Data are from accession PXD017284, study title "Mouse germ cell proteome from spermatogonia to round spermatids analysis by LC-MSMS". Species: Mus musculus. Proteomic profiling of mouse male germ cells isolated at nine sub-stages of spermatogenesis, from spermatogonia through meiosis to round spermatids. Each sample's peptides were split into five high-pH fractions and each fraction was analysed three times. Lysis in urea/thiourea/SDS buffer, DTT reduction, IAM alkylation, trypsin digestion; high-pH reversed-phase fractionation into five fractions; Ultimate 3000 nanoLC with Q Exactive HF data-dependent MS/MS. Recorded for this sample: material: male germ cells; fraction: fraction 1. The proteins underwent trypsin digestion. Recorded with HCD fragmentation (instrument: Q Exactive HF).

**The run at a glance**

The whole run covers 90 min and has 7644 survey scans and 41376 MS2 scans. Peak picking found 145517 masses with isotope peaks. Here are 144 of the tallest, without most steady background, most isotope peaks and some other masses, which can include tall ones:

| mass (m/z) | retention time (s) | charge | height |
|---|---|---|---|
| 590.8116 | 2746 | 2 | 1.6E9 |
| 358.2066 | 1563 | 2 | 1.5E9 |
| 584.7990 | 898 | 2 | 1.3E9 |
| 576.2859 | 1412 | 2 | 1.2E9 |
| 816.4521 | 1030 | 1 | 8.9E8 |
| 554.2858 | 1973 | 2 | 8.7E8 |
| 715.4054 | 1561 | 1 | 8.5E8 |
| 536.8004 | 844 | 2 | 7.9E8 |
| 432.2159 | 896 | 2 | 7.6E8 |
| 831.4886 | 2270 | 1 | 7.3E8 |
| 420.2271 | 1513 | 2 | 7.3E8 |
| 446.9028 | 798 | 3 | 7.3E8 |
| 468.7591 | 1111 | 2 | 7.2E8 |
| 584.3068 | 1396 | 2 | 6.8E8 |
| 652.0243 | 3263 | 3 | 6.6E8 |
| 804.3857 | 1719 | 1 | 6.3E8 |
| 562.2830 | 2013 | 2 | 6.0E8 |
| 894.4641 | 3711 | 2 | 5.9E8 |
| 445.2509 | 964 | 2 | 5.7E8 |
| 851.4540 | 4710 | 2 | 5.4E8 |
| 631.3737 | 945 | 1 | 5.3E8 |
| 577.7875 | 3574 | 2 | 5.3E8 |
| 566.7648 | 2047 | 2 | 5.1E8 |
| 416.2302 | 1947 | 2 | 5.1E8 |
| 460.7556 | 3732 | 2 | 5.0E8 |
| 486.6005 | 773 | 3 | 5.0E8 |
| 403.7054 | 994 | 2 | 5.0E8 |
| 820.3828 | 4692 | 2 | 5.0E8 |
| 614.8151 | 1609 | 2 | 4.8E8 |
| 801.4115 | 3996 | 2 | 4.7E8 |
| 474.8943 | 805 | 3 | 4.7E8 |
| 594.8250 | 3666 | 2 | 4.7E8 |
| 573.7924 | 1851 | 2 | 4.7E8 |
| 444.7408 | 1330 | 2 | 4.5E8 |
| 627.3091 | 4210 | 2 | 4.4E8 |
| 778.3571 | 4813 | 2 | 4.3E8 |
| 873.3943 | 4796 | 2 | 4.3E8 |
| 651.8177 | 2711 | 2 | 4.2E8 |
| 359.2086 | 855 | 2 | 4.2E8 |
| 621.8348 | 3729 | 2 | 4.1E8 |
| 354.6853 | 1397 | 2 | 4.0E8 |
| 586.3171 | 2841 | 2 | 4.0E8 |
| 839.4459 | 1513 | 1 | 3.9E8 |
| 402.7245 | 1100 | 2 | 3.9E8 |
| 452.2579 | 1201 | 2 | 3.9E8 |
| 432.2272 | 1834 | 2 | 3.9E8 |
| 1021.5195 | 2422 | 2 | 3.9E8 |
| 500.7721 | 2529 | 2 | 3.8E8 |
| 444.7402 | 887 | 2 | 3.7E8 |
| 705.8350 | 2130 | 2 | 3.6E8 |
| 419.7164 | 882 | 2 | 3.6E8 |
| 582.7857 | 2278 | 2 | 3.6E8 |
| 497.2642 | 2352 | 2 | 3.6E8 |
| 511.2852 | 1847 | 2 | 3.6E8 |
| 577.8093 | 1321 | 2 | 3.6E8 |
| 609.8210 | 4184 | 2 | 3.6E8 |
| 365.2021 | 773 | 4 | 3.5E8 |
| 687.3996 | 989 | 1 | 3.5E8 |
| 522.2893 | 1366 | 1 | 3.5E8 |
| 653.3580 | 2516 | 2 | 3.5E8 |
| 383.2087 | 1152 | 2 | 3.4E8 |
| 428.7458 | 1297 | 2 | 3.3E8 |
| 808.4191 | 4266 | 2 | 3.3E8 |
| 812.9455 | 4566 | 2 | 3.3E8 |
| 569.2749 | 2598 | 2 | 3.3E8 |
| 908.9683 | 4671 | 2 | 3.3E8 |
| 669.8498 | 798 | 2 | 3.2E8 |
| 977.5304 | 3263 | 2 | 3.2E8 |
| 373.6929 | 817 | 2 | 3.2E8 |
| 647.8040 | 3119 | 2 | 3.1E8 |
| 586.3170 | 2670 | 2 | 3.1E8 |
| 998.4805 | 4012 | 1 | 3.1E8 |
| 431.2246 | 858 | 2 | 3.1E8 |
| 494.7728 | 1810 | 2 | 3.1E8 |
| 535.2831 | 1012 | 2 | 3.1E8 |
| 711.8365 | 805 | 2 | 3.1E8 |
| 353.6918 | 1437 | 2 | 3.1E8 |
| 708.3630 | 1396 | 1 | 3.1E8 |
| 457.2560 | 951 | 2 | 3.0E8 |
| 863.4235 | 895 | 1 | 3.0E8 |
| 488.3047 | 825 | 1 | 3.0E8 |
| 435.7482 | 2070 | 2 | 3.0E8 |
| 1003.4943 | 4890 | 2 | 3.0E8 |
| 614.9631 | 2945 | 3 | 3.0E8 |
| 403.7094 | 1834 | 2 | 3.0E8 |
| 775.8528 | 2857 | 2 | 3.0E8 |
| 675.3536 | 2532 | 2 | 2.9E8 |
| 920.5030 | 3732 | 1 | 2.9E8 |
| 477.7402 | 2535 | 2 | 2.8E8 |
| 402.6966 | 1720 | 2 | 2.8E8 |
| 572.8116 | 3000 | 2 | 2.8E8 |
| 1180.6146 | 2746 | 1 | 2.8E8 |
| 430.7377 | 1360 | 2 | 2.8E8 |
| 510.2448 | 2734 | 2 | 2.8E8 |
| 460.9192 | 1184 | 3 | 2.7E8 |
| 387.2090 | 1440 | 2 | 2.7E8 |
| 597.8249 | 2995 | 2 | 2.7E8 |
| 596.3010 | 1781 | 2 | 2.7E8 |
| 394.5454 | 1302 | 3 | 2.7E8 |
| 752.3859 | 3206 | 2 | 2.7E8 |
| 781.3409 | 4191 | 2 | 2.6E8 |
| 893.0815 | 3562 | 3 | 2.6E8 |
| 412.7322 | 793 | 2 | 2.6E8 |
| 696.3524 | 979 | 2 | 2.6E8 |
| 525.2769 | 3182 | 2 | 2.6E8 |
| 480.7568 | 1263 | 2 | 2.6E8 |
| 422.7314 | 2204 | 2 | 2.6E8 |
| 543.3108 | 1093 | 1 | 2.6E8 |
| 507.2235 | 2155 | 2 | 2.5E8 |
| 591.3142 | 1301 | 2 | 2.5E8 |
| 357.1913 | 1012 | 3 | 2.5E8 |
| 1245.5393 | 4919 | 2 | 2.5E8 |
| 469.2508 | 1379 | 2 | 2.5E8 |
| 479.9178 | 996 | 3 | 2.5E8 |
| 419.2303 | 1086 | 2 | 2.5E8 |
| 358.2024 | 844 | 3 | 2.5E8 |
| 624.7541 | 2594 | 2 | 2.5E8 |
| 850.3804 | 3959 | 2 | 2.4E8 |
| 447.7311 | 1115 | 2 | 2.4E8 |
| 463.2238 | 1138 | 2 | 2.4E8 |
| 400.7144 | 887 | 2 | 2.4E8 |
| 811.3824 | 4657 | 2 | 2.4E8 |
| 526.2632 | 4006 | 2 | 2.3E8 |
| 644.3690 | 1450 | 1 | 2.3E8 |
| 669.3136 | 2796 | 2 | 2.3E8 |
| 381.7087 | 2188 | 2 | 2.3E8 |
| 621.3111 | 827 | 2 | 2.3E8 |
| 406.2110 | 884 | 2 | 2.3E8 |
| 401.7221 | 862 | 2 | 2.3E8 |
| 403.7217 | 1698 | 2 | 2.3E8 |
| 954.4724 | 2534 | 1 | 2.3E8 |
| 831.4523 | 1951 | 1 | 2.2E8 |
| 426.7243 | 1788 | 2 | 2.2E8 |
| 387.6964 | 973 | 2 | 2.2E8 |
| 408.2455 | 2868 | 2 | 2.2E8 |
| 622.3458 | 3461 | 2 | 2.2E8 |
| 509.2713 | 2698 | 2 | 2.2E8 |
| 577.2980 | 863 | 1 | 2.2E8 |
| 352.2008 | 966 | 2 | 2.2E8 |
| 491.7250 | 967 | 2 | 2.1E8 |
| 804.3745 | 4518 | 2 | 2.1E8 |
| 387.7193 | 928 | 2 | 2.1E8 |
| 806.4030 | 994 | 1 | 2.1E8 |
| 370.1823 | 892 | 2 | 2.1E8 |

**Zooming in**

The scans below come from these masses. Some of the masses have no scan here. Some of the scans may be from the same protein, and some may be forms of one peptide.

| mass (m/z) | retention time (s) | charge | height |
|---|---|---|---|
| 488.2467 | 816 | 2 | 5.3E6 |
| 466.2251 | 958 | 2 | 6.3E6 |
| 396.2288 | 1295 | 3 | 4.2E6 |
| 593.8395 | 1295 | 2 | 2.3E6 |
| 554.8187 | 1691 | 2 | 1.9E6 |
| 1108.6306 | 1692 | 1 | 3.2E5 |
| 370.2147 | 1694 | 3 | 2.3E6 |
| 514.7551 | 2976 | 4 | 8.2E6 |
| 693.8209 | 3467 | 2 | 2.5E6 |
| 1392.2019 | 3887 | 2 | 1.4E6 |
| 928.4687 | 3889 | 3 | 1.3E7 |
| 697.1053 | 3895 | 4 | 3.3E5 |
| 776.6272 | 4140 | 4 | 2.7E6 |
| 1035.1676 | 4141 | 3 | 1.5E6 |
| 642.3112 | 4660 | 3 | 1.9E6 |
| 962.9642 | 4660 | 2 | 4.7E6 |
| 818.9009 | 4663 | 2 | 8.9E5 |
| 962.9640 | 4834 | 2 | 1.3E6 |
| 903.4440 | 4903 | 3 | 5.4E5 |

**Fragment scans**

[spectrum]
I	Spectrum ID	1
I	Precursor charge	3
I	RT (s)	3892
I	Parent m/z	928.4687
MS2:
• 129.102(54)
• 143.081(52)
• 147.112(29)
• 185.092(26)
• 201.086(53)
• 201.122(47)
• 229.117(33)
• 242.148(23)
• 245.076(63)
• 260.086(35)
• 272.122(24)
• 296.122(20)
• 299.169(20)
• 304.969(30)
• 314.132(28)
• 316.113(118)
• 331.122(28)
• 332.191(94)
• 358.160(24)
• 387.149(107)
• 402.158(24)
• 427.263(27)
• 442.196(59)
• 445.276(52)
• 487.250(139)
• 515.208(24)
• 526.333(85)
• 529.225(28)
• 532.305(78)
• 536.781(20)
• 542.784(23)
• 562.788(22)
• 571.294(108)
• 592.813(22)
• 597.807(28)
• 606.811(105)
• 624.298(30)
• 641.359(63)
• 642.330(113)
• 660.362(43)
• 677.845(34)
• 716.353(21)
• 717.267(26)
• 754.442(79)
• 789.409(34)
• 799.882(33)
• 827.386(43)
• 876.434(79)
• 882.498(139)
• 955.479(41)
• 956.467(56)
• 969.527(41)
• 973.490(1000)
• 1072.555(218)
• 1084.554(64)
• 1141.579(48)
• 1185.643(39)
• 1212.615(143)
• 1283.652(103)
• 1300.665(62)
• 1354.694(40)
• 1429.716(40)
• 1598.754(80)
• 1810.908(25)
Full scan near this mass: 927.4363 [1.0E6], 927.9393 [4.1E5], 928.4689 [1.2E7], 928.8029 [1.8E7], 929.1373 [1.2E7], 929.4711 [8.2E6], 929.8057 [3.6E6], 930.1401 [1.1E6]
Top hit: KGLQVDLQSDGAAAEDIVPSEQSLGQK (high, 99%)
From: DNA replication licensing factor MCM4 (Mcm4, P49717)
Ions assigned: y(1)-H2O = 129.102 | int. AA = 143.081 | y(1) = 147.112 | int. PS = 185.092 | int. AE = 201.086 | int. SL = 201.122 | int. DL = 229.117 | int. LQ = 242.148 | int. ED = 245.076 | int. SDG = 260.086 | int. AAE = 272.122 | int. PSE-H2O = 296.122 | int. GLQ = 299.169 | int. PSE = 314.132 | int. AED = 316.113 | int. QSD = 331.122 | y(3) = 332.191 | int. EDI = 358.160 | int. AAED = 387.149 | b(4) = 427.263 | y(4) = 445.276 | y(9)²⁺ = 487.250 | b(5) = 526.333 | int. PSEQS = 529.225 | y(5) = 532.305 | y(10)²⁺ = 536.781 | b(10)²⁺ = 542.784 | b(11)²⁺ = 571.294 | b(12)-H2O²⁺ = 597.807 | b(12)²⁺ = 606.811 | b(6) = 641.359 | b(13)²⁺ = 642.330 | y(6) = 660.362 | b(14)²⁺ = 677.845 | b(7) = 754.442 | y(7) = 789.409 | b(16)²⁺ = 799.882 | y(8) = 876.434 | b(8) = 882.498 | y(9)-H2O = 955.479 | y(9)-NH3 = 956.467 | b(9) = 969.527 | y(9) = 973.490 | y(10) = 1072.555 | b(10) = 1084.554 | b(11) = 1141.579 | y(11) = 1185.643 | b(12) = 1212.615 | b(13) = 1283.652 | y(12) = 1300.665 | b(14) = 1354.694 | y(13) = 1429.716 | b(16) = 1598.754 | b(18) = 1810.908

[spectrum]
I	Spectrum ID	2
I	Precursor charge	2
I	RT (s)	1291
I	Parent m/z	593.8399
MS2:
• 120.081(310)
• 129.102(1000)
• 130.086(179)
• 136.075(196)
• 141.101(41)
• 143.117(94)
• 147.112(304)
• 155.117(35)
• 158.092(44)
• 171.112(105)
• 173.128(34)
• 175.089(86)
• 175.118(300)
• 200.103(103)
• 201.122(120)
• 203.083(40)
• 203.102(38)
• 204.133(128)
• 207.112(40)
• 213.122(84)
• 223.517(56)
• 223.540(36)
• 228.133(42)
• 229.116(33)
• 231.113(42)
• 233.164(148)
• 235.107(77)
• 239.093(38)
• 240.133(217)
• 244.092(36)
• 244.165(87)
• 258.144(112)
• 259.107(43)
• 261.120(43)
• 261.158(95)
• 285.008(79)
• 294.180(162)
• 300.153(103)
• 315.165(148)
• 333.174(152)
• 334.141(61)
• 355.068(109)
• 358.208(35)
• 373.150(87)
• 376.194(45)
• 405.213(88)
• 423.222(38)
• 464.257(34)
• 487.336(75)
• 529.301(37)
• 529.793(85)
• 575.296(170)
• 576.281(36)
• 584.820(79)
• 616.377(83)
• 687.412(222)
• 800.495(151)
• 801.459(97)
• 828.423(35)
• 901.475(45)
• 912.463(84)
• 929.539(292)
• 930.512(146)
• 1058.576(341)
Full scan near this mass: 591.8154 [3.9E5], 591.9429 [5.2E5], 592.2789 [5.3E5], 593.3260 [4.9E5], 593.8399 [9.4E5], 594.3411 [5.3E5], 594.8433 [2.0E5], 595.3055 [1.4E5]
Top hit: KEELAEALRK (high, 99%)
From: DNA replication licensing factor MCM4 (Mcm4, P49717)
Ions assigned: y(1)-H2O = 129.102 | y(1)-NH3 = 130.086 | y(1) = 147.112 | b(2)-H2O = 240.133 | b(2) = 258.144 | y(4) = 487.336 | y(9)²⁺ = 529.793 | y(5) = 616.377 | y(6) = 687.412 | y(7) = 800.495 | y(8) = 929.539 | y(9) = 1058.576

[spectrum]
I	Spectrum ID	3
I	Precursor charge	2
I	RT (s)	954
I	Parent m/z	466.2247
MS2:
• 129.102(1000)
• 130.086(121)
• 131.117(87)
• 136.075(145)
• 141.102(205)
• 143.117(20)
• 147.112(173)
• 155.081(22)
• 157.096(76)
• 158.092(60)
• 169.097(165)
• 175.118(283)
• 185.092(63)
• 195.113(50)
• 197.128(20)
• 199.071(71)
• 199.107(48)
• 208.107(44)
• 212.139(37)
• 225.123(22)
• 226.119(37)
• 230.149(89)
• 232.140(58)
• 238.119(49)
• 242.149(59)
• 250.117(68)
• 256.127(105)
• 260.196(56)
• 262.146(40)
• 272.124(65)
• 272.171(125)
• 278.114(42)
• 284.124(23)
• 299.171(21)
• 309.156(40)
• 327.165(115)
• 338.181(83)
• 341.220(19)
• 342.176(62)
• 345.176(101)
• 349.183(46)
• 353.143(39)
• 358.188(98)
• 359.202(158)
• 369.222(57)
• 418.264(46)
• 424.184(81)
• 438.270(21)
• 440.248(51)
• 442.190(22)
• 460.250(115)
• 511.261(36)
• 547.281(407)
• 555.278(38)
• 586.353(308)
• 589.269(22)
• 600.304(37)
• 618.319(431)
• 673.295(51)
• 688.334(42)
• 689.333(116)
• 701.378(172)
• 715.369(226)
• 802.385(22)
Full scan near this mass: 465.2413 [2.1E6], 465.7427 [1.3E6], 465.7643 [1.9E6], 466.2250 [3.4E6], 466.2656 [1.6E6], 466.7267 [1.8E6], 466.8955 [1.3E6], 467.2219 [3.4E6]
Top hit: (+42.01)-SSPASTPSR (high, 99%)
From: DNA replication licensing factor MCM4 (Mcm4, P49717)
Ions assigned: y(1)-NH3 = 158.092 | y(1) = 175.118 | b(2)-H2O = 199.071 | int. SPA-H2O = 238.119 | int. SPA = 256.127 | y(3)-NH3 = 342.176 | y(7)-H2O²⁺ = 349.183 | y(7)²⁺ = 358.188 | y(3) = 359.202 | y(4) = 460.250 | y(5) = 547.281 | y(6)-H2O = 600.304 | y(6) = 618.319 | y(7) = 715.369

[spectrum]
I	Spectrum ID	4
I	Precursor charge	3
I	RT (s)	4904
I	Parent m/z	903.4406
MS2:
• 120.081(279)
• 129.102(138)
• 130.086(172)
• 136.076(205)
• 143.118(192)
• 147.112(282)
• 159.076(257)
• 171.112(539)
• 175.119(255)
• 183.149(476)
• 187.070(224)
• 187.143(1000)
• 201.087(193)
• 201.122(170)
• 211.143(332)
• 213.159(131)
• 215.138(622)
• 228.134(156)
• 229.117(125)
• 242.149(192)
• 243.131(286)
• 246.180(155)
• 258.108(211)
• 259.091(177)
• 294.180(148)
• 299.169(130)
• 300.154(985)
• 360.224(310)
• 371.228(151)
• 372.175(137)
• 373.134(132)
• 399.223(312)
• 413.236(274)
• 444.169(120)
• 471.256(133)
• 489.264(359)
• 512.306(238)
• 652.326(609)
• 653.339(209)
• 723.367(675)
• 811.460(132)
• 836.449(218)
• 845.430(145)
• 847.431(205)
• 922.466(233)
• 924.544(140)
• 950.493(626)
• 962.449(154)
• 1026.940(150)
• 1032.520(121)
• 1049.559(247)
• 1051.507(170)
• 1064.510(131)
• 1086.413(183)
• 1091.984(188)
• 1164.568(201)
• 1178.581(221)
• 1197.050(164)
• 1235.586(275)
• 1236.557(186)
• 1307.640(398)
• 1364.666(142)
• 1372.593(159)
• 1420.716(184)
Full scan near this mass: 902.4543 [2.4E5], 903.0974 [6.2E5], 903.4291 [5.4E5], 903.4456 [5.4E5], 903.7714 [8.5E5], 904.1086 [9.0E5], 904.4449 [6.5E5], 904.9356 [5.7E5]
Top hit: QLVLQTGALVLSDNGIC(+57.02)C(+57.02)IDEFDK (low, 60%)
From: DNA replication licensing factor MCM4 (Mcm4, P49717), if the peptide is right
Ions assigned: Imm-F = 120.081 | y(1)-H2O = 129.102 | y(1)-NH3 = 130.086 | y(1) = 147.112 | b(2) = 242.149 | b(8) = 811.460 | b(9) = 924.544 | y(8) = 1086.413

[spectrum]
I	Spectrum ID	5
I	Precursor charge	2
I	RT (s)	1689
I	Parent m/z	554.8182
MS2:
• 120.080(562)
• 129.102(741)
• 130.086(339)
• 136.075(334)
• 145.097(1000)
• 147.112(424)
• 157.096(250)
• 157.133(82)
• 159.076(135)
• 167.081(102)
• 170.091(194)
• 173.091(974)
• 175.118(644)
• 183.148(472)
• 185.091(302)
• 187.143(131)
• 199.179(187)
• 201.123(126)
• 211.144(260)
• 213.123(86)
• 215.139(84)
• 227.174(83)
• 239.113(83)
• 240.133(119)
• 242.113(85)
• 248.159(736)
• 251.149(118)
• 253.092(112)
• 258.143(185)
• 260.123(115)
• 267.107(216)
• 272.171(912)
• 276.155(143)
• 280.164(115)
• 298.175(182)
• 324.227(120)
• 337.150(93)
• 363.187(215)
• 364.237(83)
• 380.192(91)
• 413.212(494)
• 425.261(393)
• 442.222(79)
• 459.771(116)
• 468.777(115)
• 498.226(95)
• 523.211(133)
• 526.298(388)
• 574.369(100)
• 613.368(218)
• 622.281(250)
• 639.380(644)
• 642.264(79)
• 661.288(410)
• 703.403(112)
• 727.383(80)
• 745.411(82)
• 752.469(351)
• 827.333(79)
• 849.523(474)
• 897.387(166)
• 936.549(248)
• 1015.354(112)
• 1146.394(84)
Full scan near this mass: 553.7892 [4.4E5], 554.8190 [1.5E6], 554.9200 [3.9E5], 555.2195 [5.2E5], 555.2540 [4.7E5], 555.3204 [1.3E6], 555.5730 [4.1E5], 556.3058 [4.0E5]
Top hit: TASPIILHEK (high, 99%)
From: Mediator of RNA polymerase II transcription subunit 1 (Med1, Q925J9)
Ions assigned: y(1)-H2O = 129.102 | y(1)-NH3 = 130.086 | a(2) = 145.097 | y(1) = 147.112 | b(2) = 173.091 | b(3)-H2O = 242.113 | y(2)-H2O = 258.143 | b(3) = 260.123 | y(2) = 276.155 | int. SPI-H2O = 280.164 | int. SPI = 298.175 | int. PII = 324.227 | int. LHE = 380.192 | y(3) = 413.212 | y(7)²⁺ = 425.261 | y(8)-H2O²⁺ = 459.771 | y(8)²⁺ = 468.777 | y(4) = 526.298 | int. PIILH = 574.369 | y(5) = 639.380 | y(6) = 752.469 | y(7) = 849.523 | y(8) = 936.549

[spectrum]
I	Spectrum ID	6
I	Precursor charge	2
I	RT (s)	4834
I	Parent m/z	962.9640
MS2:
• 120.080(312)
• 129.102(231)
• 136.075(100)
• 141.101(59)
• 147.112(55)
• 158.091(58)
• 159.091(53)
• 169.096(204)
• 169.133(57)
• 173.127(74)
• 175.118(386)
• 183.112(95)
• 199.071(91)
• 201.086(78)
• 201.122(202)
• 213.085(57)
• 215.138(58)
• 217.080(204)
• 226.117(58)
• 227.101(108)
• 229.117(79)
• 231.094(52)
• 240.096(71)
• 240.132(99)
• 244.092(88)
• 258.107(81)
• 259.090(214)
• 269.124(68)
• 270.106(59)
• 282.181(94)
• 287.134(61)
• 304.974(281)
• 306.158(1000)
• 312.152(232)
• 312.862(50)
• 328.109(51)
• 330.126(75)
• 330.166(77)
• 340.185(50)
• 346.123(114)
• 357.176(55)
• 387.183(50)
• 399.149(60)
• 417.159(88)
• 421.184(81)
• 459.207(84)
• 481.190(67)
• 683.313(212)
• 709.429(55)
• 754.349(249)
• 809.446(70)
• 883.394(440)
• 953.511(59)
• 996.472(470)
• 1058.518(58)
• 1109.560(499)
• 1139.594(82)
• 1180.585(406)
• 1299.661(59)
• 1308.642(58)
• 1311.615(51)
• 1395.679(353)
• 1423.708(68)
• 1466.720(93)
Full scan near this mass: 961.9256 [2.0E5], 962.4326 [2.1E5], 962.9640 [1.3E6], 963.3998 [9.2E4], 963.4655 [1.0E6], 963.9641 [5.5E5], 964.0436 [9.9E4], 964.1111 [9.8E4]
Top hit: LSEEASQALIEAYVN(+0.98)MR (high, 99%)
From: DNA replication licensing factor MCM4 (Mcm4, P49717)
Ions assigned: Imm-Y = 136.075 | y(1)-NH3 = 158.091 | a(2) = 173.127 | y(1) = 175.118 | b(2)-H2O = 183.112 | int. SE-H2O = 199.071 | int. EA = 201.086 | b(2) = 201.122 | int. SE = 217.080 | int. EE-CO = 231.094 | int. EE = 259.090 | int. ASQ-H2O = 269.124 | int. ASQ = 287.134 | y(2) = 306.158 | b(3)-H2O = 312.152 | int. SEE-H2O = 328.109 | int. EEA = 330.126 | b(3) = 330.166 | int. SEE = 346.123 | int. SEEA = 417.159 | y(3) = 421.184 | b(4) = 459.207 | y(5) = 683.313 | y(6) = 754.349 | y(7) = 883.394 | y(8) = 996.472 | y(9) = 1109.560 | y(10) = 1180.585 | y(11) = 1308.642 | y(12) = 1395.679 | y(13) = 1466.720

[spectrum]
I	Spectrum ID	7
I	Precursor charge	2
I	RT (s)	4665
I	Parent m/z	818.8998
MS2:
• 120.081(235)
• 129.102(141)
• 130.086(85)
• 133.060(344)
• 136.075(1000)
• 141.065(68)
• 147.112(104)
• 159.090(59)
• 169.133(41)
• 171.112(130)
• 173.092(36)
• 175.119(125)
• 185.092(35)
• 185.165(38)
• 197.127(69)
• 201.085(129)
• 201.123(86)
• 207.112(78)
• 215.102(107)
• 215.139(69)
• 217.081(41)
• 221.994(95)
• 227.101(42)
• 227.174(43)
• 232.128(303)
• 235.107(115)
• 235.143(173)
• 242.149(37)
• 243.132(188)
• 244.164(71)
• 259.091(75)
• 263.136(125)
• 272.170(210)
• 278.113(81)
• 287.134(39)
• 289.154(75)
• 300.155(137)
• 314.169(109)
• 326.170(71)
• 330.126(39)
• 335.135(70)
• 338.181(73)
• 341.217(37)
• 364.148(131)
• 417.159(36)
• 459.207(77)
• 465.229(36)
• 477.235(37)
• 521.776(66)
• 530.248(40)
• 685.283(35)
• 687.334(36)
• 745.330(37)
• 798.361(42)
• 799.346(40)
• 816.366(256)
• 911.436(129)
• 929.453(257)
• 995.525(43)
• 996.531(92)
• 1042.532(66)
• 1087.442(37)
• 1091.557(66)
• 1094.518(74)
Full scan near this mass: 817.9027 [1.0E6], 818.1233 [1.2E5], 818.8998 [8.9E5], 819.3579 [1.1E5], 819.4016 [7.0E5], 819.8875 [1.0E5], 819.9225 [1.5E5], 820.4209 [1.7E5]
Relative to scan 6, the neutral mass is about 288.13 Da lighter. The peaks in common include that scan's b(2) and b(4). Moved by the same mass: scan 6's y(3) to 133.060 (y(1) here).
Top hit: LSEEASQALIEAYVN (high, 99%)
From: DNA replication licensing factor MCM4 (Mcm4, P49717)
Ions assigned: y(1) = 133.060 | Imm-Y = 136.075 | int. EA-CO = 173.092 | int. EA = 201.085 | b(2) = 201.123 | int. AY-CO = 207.112 | y(2)-NH3 = 215.102 | int. IE-CO = 215.139 | int. SE = 217.081 | int. LI = 227.174 | y(2) = 232.128 | int. AY = 235.107 | int. YV-CO = 235.143 | int. IE = 243.132 | int. EE = 259.091 | int. YV = 263.136 | int. ASQ = 287.134 | int. IEA = 314.169 | int. EEA = 330.126 | int. EAY = 364.148 | int. SEEA = 417.159 | b(4) = 459.207 | int. IEAY = 477.235 | b(5) = 530.248 | b(7) = 745.330 | b(8)-H2O = 798.361 | b(8)-NH3 = 799.346 | b(8) = 816.366 | b(9)-H2O = 911.436 | b(9) = 929.453 | b(10) = 1042.532

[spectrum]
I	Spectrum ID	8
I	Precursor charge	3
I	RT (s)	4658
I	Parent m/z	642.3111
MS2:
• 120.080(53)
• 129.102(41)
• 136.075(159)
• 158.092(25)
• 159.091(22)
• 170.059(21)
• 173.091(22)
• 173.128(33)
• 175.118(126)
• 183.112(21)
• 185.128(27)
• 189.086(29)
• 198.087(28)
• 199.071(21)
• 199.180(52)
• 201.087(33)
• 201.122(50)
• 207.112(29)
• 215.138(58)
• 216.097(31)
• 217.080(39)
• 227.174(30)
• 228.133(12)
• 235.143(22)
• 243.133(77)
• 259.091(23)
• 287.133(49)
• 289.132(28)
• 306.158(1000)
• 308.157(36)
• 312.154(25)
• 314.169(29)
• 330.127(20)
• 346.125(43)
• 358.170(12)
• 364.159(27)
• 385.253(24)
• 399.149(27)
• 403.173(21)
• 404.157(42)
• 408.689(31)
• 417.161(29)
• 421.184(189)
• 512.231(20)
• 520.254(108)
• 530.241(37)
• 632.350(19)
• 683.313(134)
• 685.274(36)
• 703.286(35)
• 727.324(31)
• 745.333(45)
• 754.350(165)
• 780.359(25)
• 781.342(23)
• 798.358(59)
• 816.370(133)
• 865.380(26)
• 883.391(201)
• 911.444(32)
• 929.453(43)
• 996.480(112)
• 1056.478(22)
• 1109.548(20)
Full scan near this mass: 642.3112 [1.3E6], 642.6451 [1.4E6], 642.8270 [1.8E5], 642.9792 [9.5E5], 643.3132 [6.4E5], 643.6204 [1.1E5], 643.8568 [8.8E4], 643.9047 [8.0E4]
The same neutral mass as scan 6, in a different charge state, but 3 min earlier. Recurring here: that scan's b(2), y(1), y(2), y(3), y(5), y(6), y(7) and y(8).
Top hit: LSEEASQALIEAYVN(+0.98)MR (high, 99%)
From: DNA replication licensing factor MCM4 (Mcm4, P49717)
Ions assigned: Imm-Y = 136.075 | y(1)-NH3 = 158.092 | int. EA-CO = 173.091 | a(2) = 173.128 | y(1) = 175.118 | b(2)-H2O = 183.112 | int. AL = 185.128 | int. SE-CO = 189.086 | int. SQ-H2O = 198.087 | int. SE-H2O = 199.071 | int. LI-CO = 199.180 | int. EA = 201.087 | b(2) = 201.122 | int. IE-CO = 215.138 | int. SQ = 216.097 | int. SE = 217.080 | int. LI = 227.174 | int. IE = 243.133 | int. EE = 259.091 | int. ASQ = 287.133 | y(2)-NH3 = 289.132 | y(2) = 306.158 | b(3)-H2O = 312.154 | int. IEA = 314.169 | int. EEA = 330.127 | int. SEE = 346.125 | int. ASQA = 358.170 | y(3)-H2O = 403.173 | y(3)-NH3 = 404.157 | int. SEEA = 417.161 | y(3) = 421.184 | b(5)-H2O = 512.231 | y(4) = 520.254 | b(5) = 530.241 | y(5) = 683.313 | b(7)-H2O = 727.324 | b(7) = 745.333 | y(6) = 754.350 | b(8)-H2O = 798.358 | b(8) = 816.370 | y(7)-H2O = 865.380 | y(7) = 883.391 | b(9)-H2O = 911.444 | b(9) = 929.453 | y(8) = 996.480

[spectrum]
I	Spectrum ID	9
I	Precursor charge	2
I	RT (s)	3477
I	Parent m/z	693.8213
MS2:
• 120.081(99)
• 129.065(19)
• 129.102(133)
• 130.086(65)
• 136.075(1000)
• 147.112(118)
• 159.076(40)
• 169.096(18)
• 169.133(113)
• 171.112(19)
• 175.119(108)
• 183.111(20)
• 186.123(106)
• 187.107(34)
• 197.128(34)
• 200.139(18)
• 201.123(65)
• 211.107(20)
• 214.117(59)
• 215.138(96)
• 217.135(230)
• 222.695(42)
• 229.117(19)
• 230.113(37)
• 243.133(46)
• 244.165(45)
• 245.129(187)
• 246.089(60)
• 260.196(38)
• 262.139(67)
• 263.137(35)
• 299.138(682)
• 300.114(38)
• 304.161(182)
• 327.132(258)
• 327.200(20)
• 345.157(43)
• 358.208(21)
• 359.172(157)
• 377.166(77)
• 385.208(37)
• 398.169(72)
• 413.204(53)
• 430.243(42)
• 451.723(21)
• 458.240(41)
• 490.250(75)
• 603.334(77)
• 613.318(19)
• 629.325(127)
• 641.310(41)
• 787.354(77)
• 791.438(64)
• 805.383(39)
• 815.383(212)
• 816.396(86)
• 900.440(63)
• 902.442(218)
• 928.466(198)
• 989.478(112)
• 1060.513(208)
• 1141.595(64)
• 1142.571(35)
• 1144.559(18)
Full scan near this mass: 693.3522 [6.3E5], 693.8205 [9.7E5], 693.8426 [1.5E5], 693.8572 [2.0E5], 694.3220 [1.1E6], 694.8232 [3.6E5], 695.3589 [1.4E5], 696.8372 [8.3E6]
Top hit: YYASPSDLLDDK (high, 99%)
From: Mediator of RNA polymerase II transcription subunit 1 (Med1, Q925J9)
Ions assigned: y(1)-H2O = 129.102 | y(1)-NH3 = 130.086 | Imm-Y = 136.075 | y(1) = 147.112 | int. AS = 159.076 | int. DL-CO = 201.123 | int. DL = 229.117 | y(2) = 262.139 | a(2) = 299.138 | b(2) = 327.132 | y(3) = 377.166 | b(3) = 398.169 | int. PSDL = 413.204 | y(8)²⁺ = 451.723 | y(4) = 490.250 | y(5) = 603.334 | int. PSDLLD = 641.310 | y(7) = 805.383 | y(8) = 902.442 | y(9) = 989.478 | y(10) = 1060.513

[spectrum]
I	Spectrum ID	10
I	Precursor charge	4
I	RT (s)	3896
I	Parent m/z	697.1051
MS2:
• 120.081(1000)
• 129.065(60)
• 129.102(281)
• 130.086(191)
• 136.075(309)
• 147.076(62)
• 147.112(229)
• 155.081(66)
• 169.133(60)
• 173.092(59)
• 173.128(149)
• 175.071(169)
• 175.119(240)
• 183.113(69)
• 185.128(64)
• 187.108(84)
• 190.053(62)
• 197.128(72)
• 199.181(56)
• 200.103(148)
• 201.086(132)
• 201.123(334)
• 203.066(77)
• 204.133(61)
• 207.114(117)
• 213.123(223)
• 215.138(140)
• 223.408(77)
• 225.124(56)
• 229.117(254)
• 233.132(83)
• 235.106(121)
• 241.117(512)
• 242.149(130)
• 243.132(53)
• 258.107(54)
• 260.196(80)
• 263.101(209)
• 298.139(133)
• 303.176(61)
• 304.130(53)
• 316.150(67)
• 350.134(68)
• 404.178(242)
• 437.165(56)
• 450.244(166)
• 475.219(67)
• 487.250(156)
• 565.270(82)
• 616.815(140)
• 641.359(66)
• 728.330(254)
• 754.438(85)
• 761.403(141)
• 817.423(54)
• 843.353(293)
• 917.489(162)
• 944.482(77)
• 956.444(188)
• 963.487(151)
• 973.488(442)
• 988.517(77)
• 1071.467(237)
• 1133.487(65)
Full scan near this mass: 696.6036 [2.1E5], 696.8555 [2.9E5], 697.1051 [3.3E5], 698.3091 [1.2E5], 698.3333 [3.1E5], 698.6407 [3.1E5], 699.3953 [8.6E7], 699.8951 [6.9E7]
Top hit: KGLQVDLQSDGAAAEDIVPSEQSLGQK at M+2 (low, 60%)
From: DNA replication licensing factor MCM4 (Mcm4, P49717), if the peptide is right
Ions assigned: y(1)-H2O = 129.102 | y(1)-NH3 = 130.086 | y(1) = 147.112 | y(9)²⁺ = 487.250 | b(6) = 641.359 | b(7) = 754.438 | y(9) = 973.488

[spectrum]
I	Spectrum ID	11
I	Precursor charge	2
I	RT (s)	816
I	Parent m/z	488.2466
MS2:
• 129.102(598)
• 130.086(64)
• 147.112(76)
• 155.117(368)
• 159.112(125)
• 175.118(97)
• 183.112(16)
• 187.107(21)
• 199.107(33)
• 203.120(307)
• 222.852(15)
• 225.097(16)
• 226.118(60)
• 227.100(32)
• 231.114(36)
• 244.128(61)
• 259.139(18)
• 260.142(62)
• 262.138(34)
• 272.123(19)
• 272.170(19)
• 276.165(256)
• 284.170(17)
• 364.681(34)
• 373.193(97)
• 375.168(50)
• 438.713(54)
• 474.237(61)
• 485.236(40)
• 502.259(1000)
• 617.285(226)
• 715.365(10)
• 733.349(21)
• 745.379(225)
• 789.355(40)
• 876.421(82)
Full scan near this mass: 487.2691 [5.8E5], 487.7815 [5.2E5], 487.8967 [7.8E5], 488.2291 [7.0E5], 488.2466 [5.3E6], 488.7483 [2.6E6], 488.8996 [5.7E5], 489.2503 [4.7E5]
Top hit: VMKDPETR (high, 99%)
From: DNA replication licensing factor MCM4 (Mcm4, P49717)
Ions assigned: y(1) = 175.118 | int. PE-CO = 199.107 | a(2) = 203.120 | int. PE = 227.100 | b(2) = 231.114 | int. KD = 244.128 | y(2)-NH3 = 259.139 | int. MK = 260.142 | y(2) = 276.165 | y(6)-NH3²⁺ = 364.681 | y(6)²⁺ = 373.193 | int. MKD = 375.168 | y(7)²⁺ = 438.713 | b(4) = 474.237 | y(4)-NH3 = 485.236 | y(4) = 502.259 | y(5) = 617.285 | y(6) = 745.379 | y(7) = 876.421

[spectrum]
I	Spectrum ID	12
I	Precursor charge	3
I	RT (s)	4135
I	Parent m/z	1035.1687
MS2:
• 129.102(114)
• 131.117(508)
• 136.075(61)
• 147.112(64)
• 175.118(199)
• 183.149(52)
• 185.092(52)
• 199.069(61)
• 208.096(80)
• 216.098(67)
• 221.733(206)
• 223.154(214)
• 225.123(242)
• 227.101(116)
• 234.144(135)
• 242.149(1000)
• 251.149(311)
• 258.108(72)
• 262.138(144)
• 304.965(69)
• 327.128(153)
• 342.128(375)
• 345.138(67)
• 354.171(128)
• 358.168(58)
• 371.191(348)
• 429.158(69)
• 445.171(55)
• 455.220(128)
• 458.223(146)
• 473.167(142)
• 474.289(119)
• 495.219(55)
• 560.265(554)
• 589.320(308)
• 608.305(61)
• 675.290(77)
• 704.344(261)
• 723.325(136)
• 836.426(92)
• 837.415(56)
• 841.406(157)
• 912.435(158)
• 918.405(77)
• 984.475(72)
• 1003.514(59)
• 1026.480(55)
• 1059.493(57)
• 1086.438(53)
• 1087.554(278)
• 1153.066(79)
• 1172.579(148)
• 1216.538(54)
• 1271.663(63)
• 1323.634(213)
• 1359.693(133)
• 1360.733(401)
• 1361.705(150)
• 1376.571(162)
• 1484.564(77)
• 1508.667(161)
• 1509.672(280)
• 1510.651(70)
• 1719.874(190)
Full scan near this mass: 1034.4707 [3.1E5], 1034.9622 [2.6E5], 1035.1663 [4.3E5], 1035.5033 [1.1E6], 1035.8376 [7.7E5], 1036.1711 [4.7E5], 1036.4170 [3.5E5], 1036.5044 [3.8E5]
Top hit: LQESPEDMPAGQTPHTIVLFAHN(+0.98)DLVDK (high, 99%)
From: DNA replication licensing factor MCM4 (Mcm4, P49717)
Ions assigned: y(1)-H2O = 129.102 | y(1) = 147.112 | int. SP = 185.092 | b(2)-NH3 = 225.123 | int. PE = 227.101 | b(2) = 242.149 | int. QE = 258.108 | y(2) = 262.138 | int. QES-H2O = 327.128 | int. PED = 342.128 | int. QES = 345.138 | b(3)-NH3 = 354.171 | int. AGQT = 358.168 | b(3) = 371.191 | int. SPED = 429.158 | int. PAGQT = 455.220 | b(4) = 458.223 | int. PEDM = 473.167 | y(4) = 474.289 | y(5) = 589.320 | y(6) = 704.344 | y(7) = 841.406 | y(8) = 912.435 | y(18)²⁺ = 1003.514 | y(9) = 1059.493 | y(20)²⁺ = 1087.554 | y(21)²⁺ = 1153.066 | y(10) = 1172.579 | y(11) = 1271.663 | y(24)²⁺ = 1323.634 | y(15) = 1719.874

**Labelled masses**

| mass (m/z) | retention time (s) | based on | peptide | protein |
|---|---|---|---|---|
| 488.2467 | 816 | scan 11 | VMKDPETR | Mcm4 |
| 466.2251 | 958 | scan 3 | (+42.01)-SSPASTPSR | Mcm4 |
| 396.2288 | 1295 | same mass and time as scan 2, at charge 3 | KEELAEALRK | Mcm4 |
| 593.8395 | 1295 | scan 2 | KEELAEALRK | Mcm4 |
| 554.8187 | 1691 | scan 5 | TASPIILHEK | Med1 |
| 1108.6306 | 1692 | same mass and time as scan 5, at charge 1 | TASPIILHEK | Med1 |
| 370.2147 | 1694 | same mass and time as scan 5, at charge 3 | TASPIILHEK | Med1 |
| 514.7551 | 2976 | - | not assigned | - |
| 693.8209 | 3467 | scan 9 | YYASPSDLLDDK | Med1 |
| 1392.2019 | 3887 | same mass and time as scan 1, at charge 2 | KGLQVDLQSDGAAAEDIVPSEQSLGQK | Mcm4 |
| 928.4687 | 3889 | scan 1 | KGLQVDLQSDGAAAEDIVPSEQSLGQK | Mcm4 |
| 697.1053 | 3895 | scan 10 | KGLQVDLQSDGAAAEDIVPSEQSLGQK at M+2 (uncertain) | Mcm4, if the peptide is right |
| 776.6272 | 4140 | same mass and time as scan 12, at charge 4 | LQESPEDMPAGQTPHTIVLFAHN(+0.98)DLVDK | Mcm4 |
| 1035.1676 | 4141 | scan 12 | LQESPEDMPAGQTPHTIVLFAHN(+0.98)DLVDK | Mcm4 |
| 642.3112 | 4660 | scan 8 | LSEEASQALIEAYVN(+0.98)MR | Mcm4 |
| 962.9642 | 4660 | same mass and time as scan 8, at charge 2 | LSEEASQALIEAYVN(+0.98)MR | Mcm4 |
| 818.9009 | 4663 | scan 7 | LSEEASQALIEAYVN | Mcm4 |
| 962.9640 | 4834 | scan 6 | LSEEASQALIEAYVN(+0.98)MR | Mcm4 |
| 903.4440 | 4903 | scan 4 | QLVLQTGALVLSDNGIC(+57.02)C(+57.02)IDEFDK (uncertain) | Mcm4, if the peptide is right |

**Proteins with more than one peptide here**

- Scans 1, 2, 3, 6, 7, 8, 11 and 12: 7 peptides of DNA replication licensing factor MCM4 (Mcm4, P49717). These scans cover residues 2-10, 122-148, 353-380, 546-553, 701-717 and 797-806 of its 862 residues. Scans 4 and 10 may belong here too.
- Scans 5 and 9: 2 peptides of Mediator of RNA polymerase II transcription subunit 1 (Med1, Q925J9). These scans cover residues 224-245 of its 1575 residues.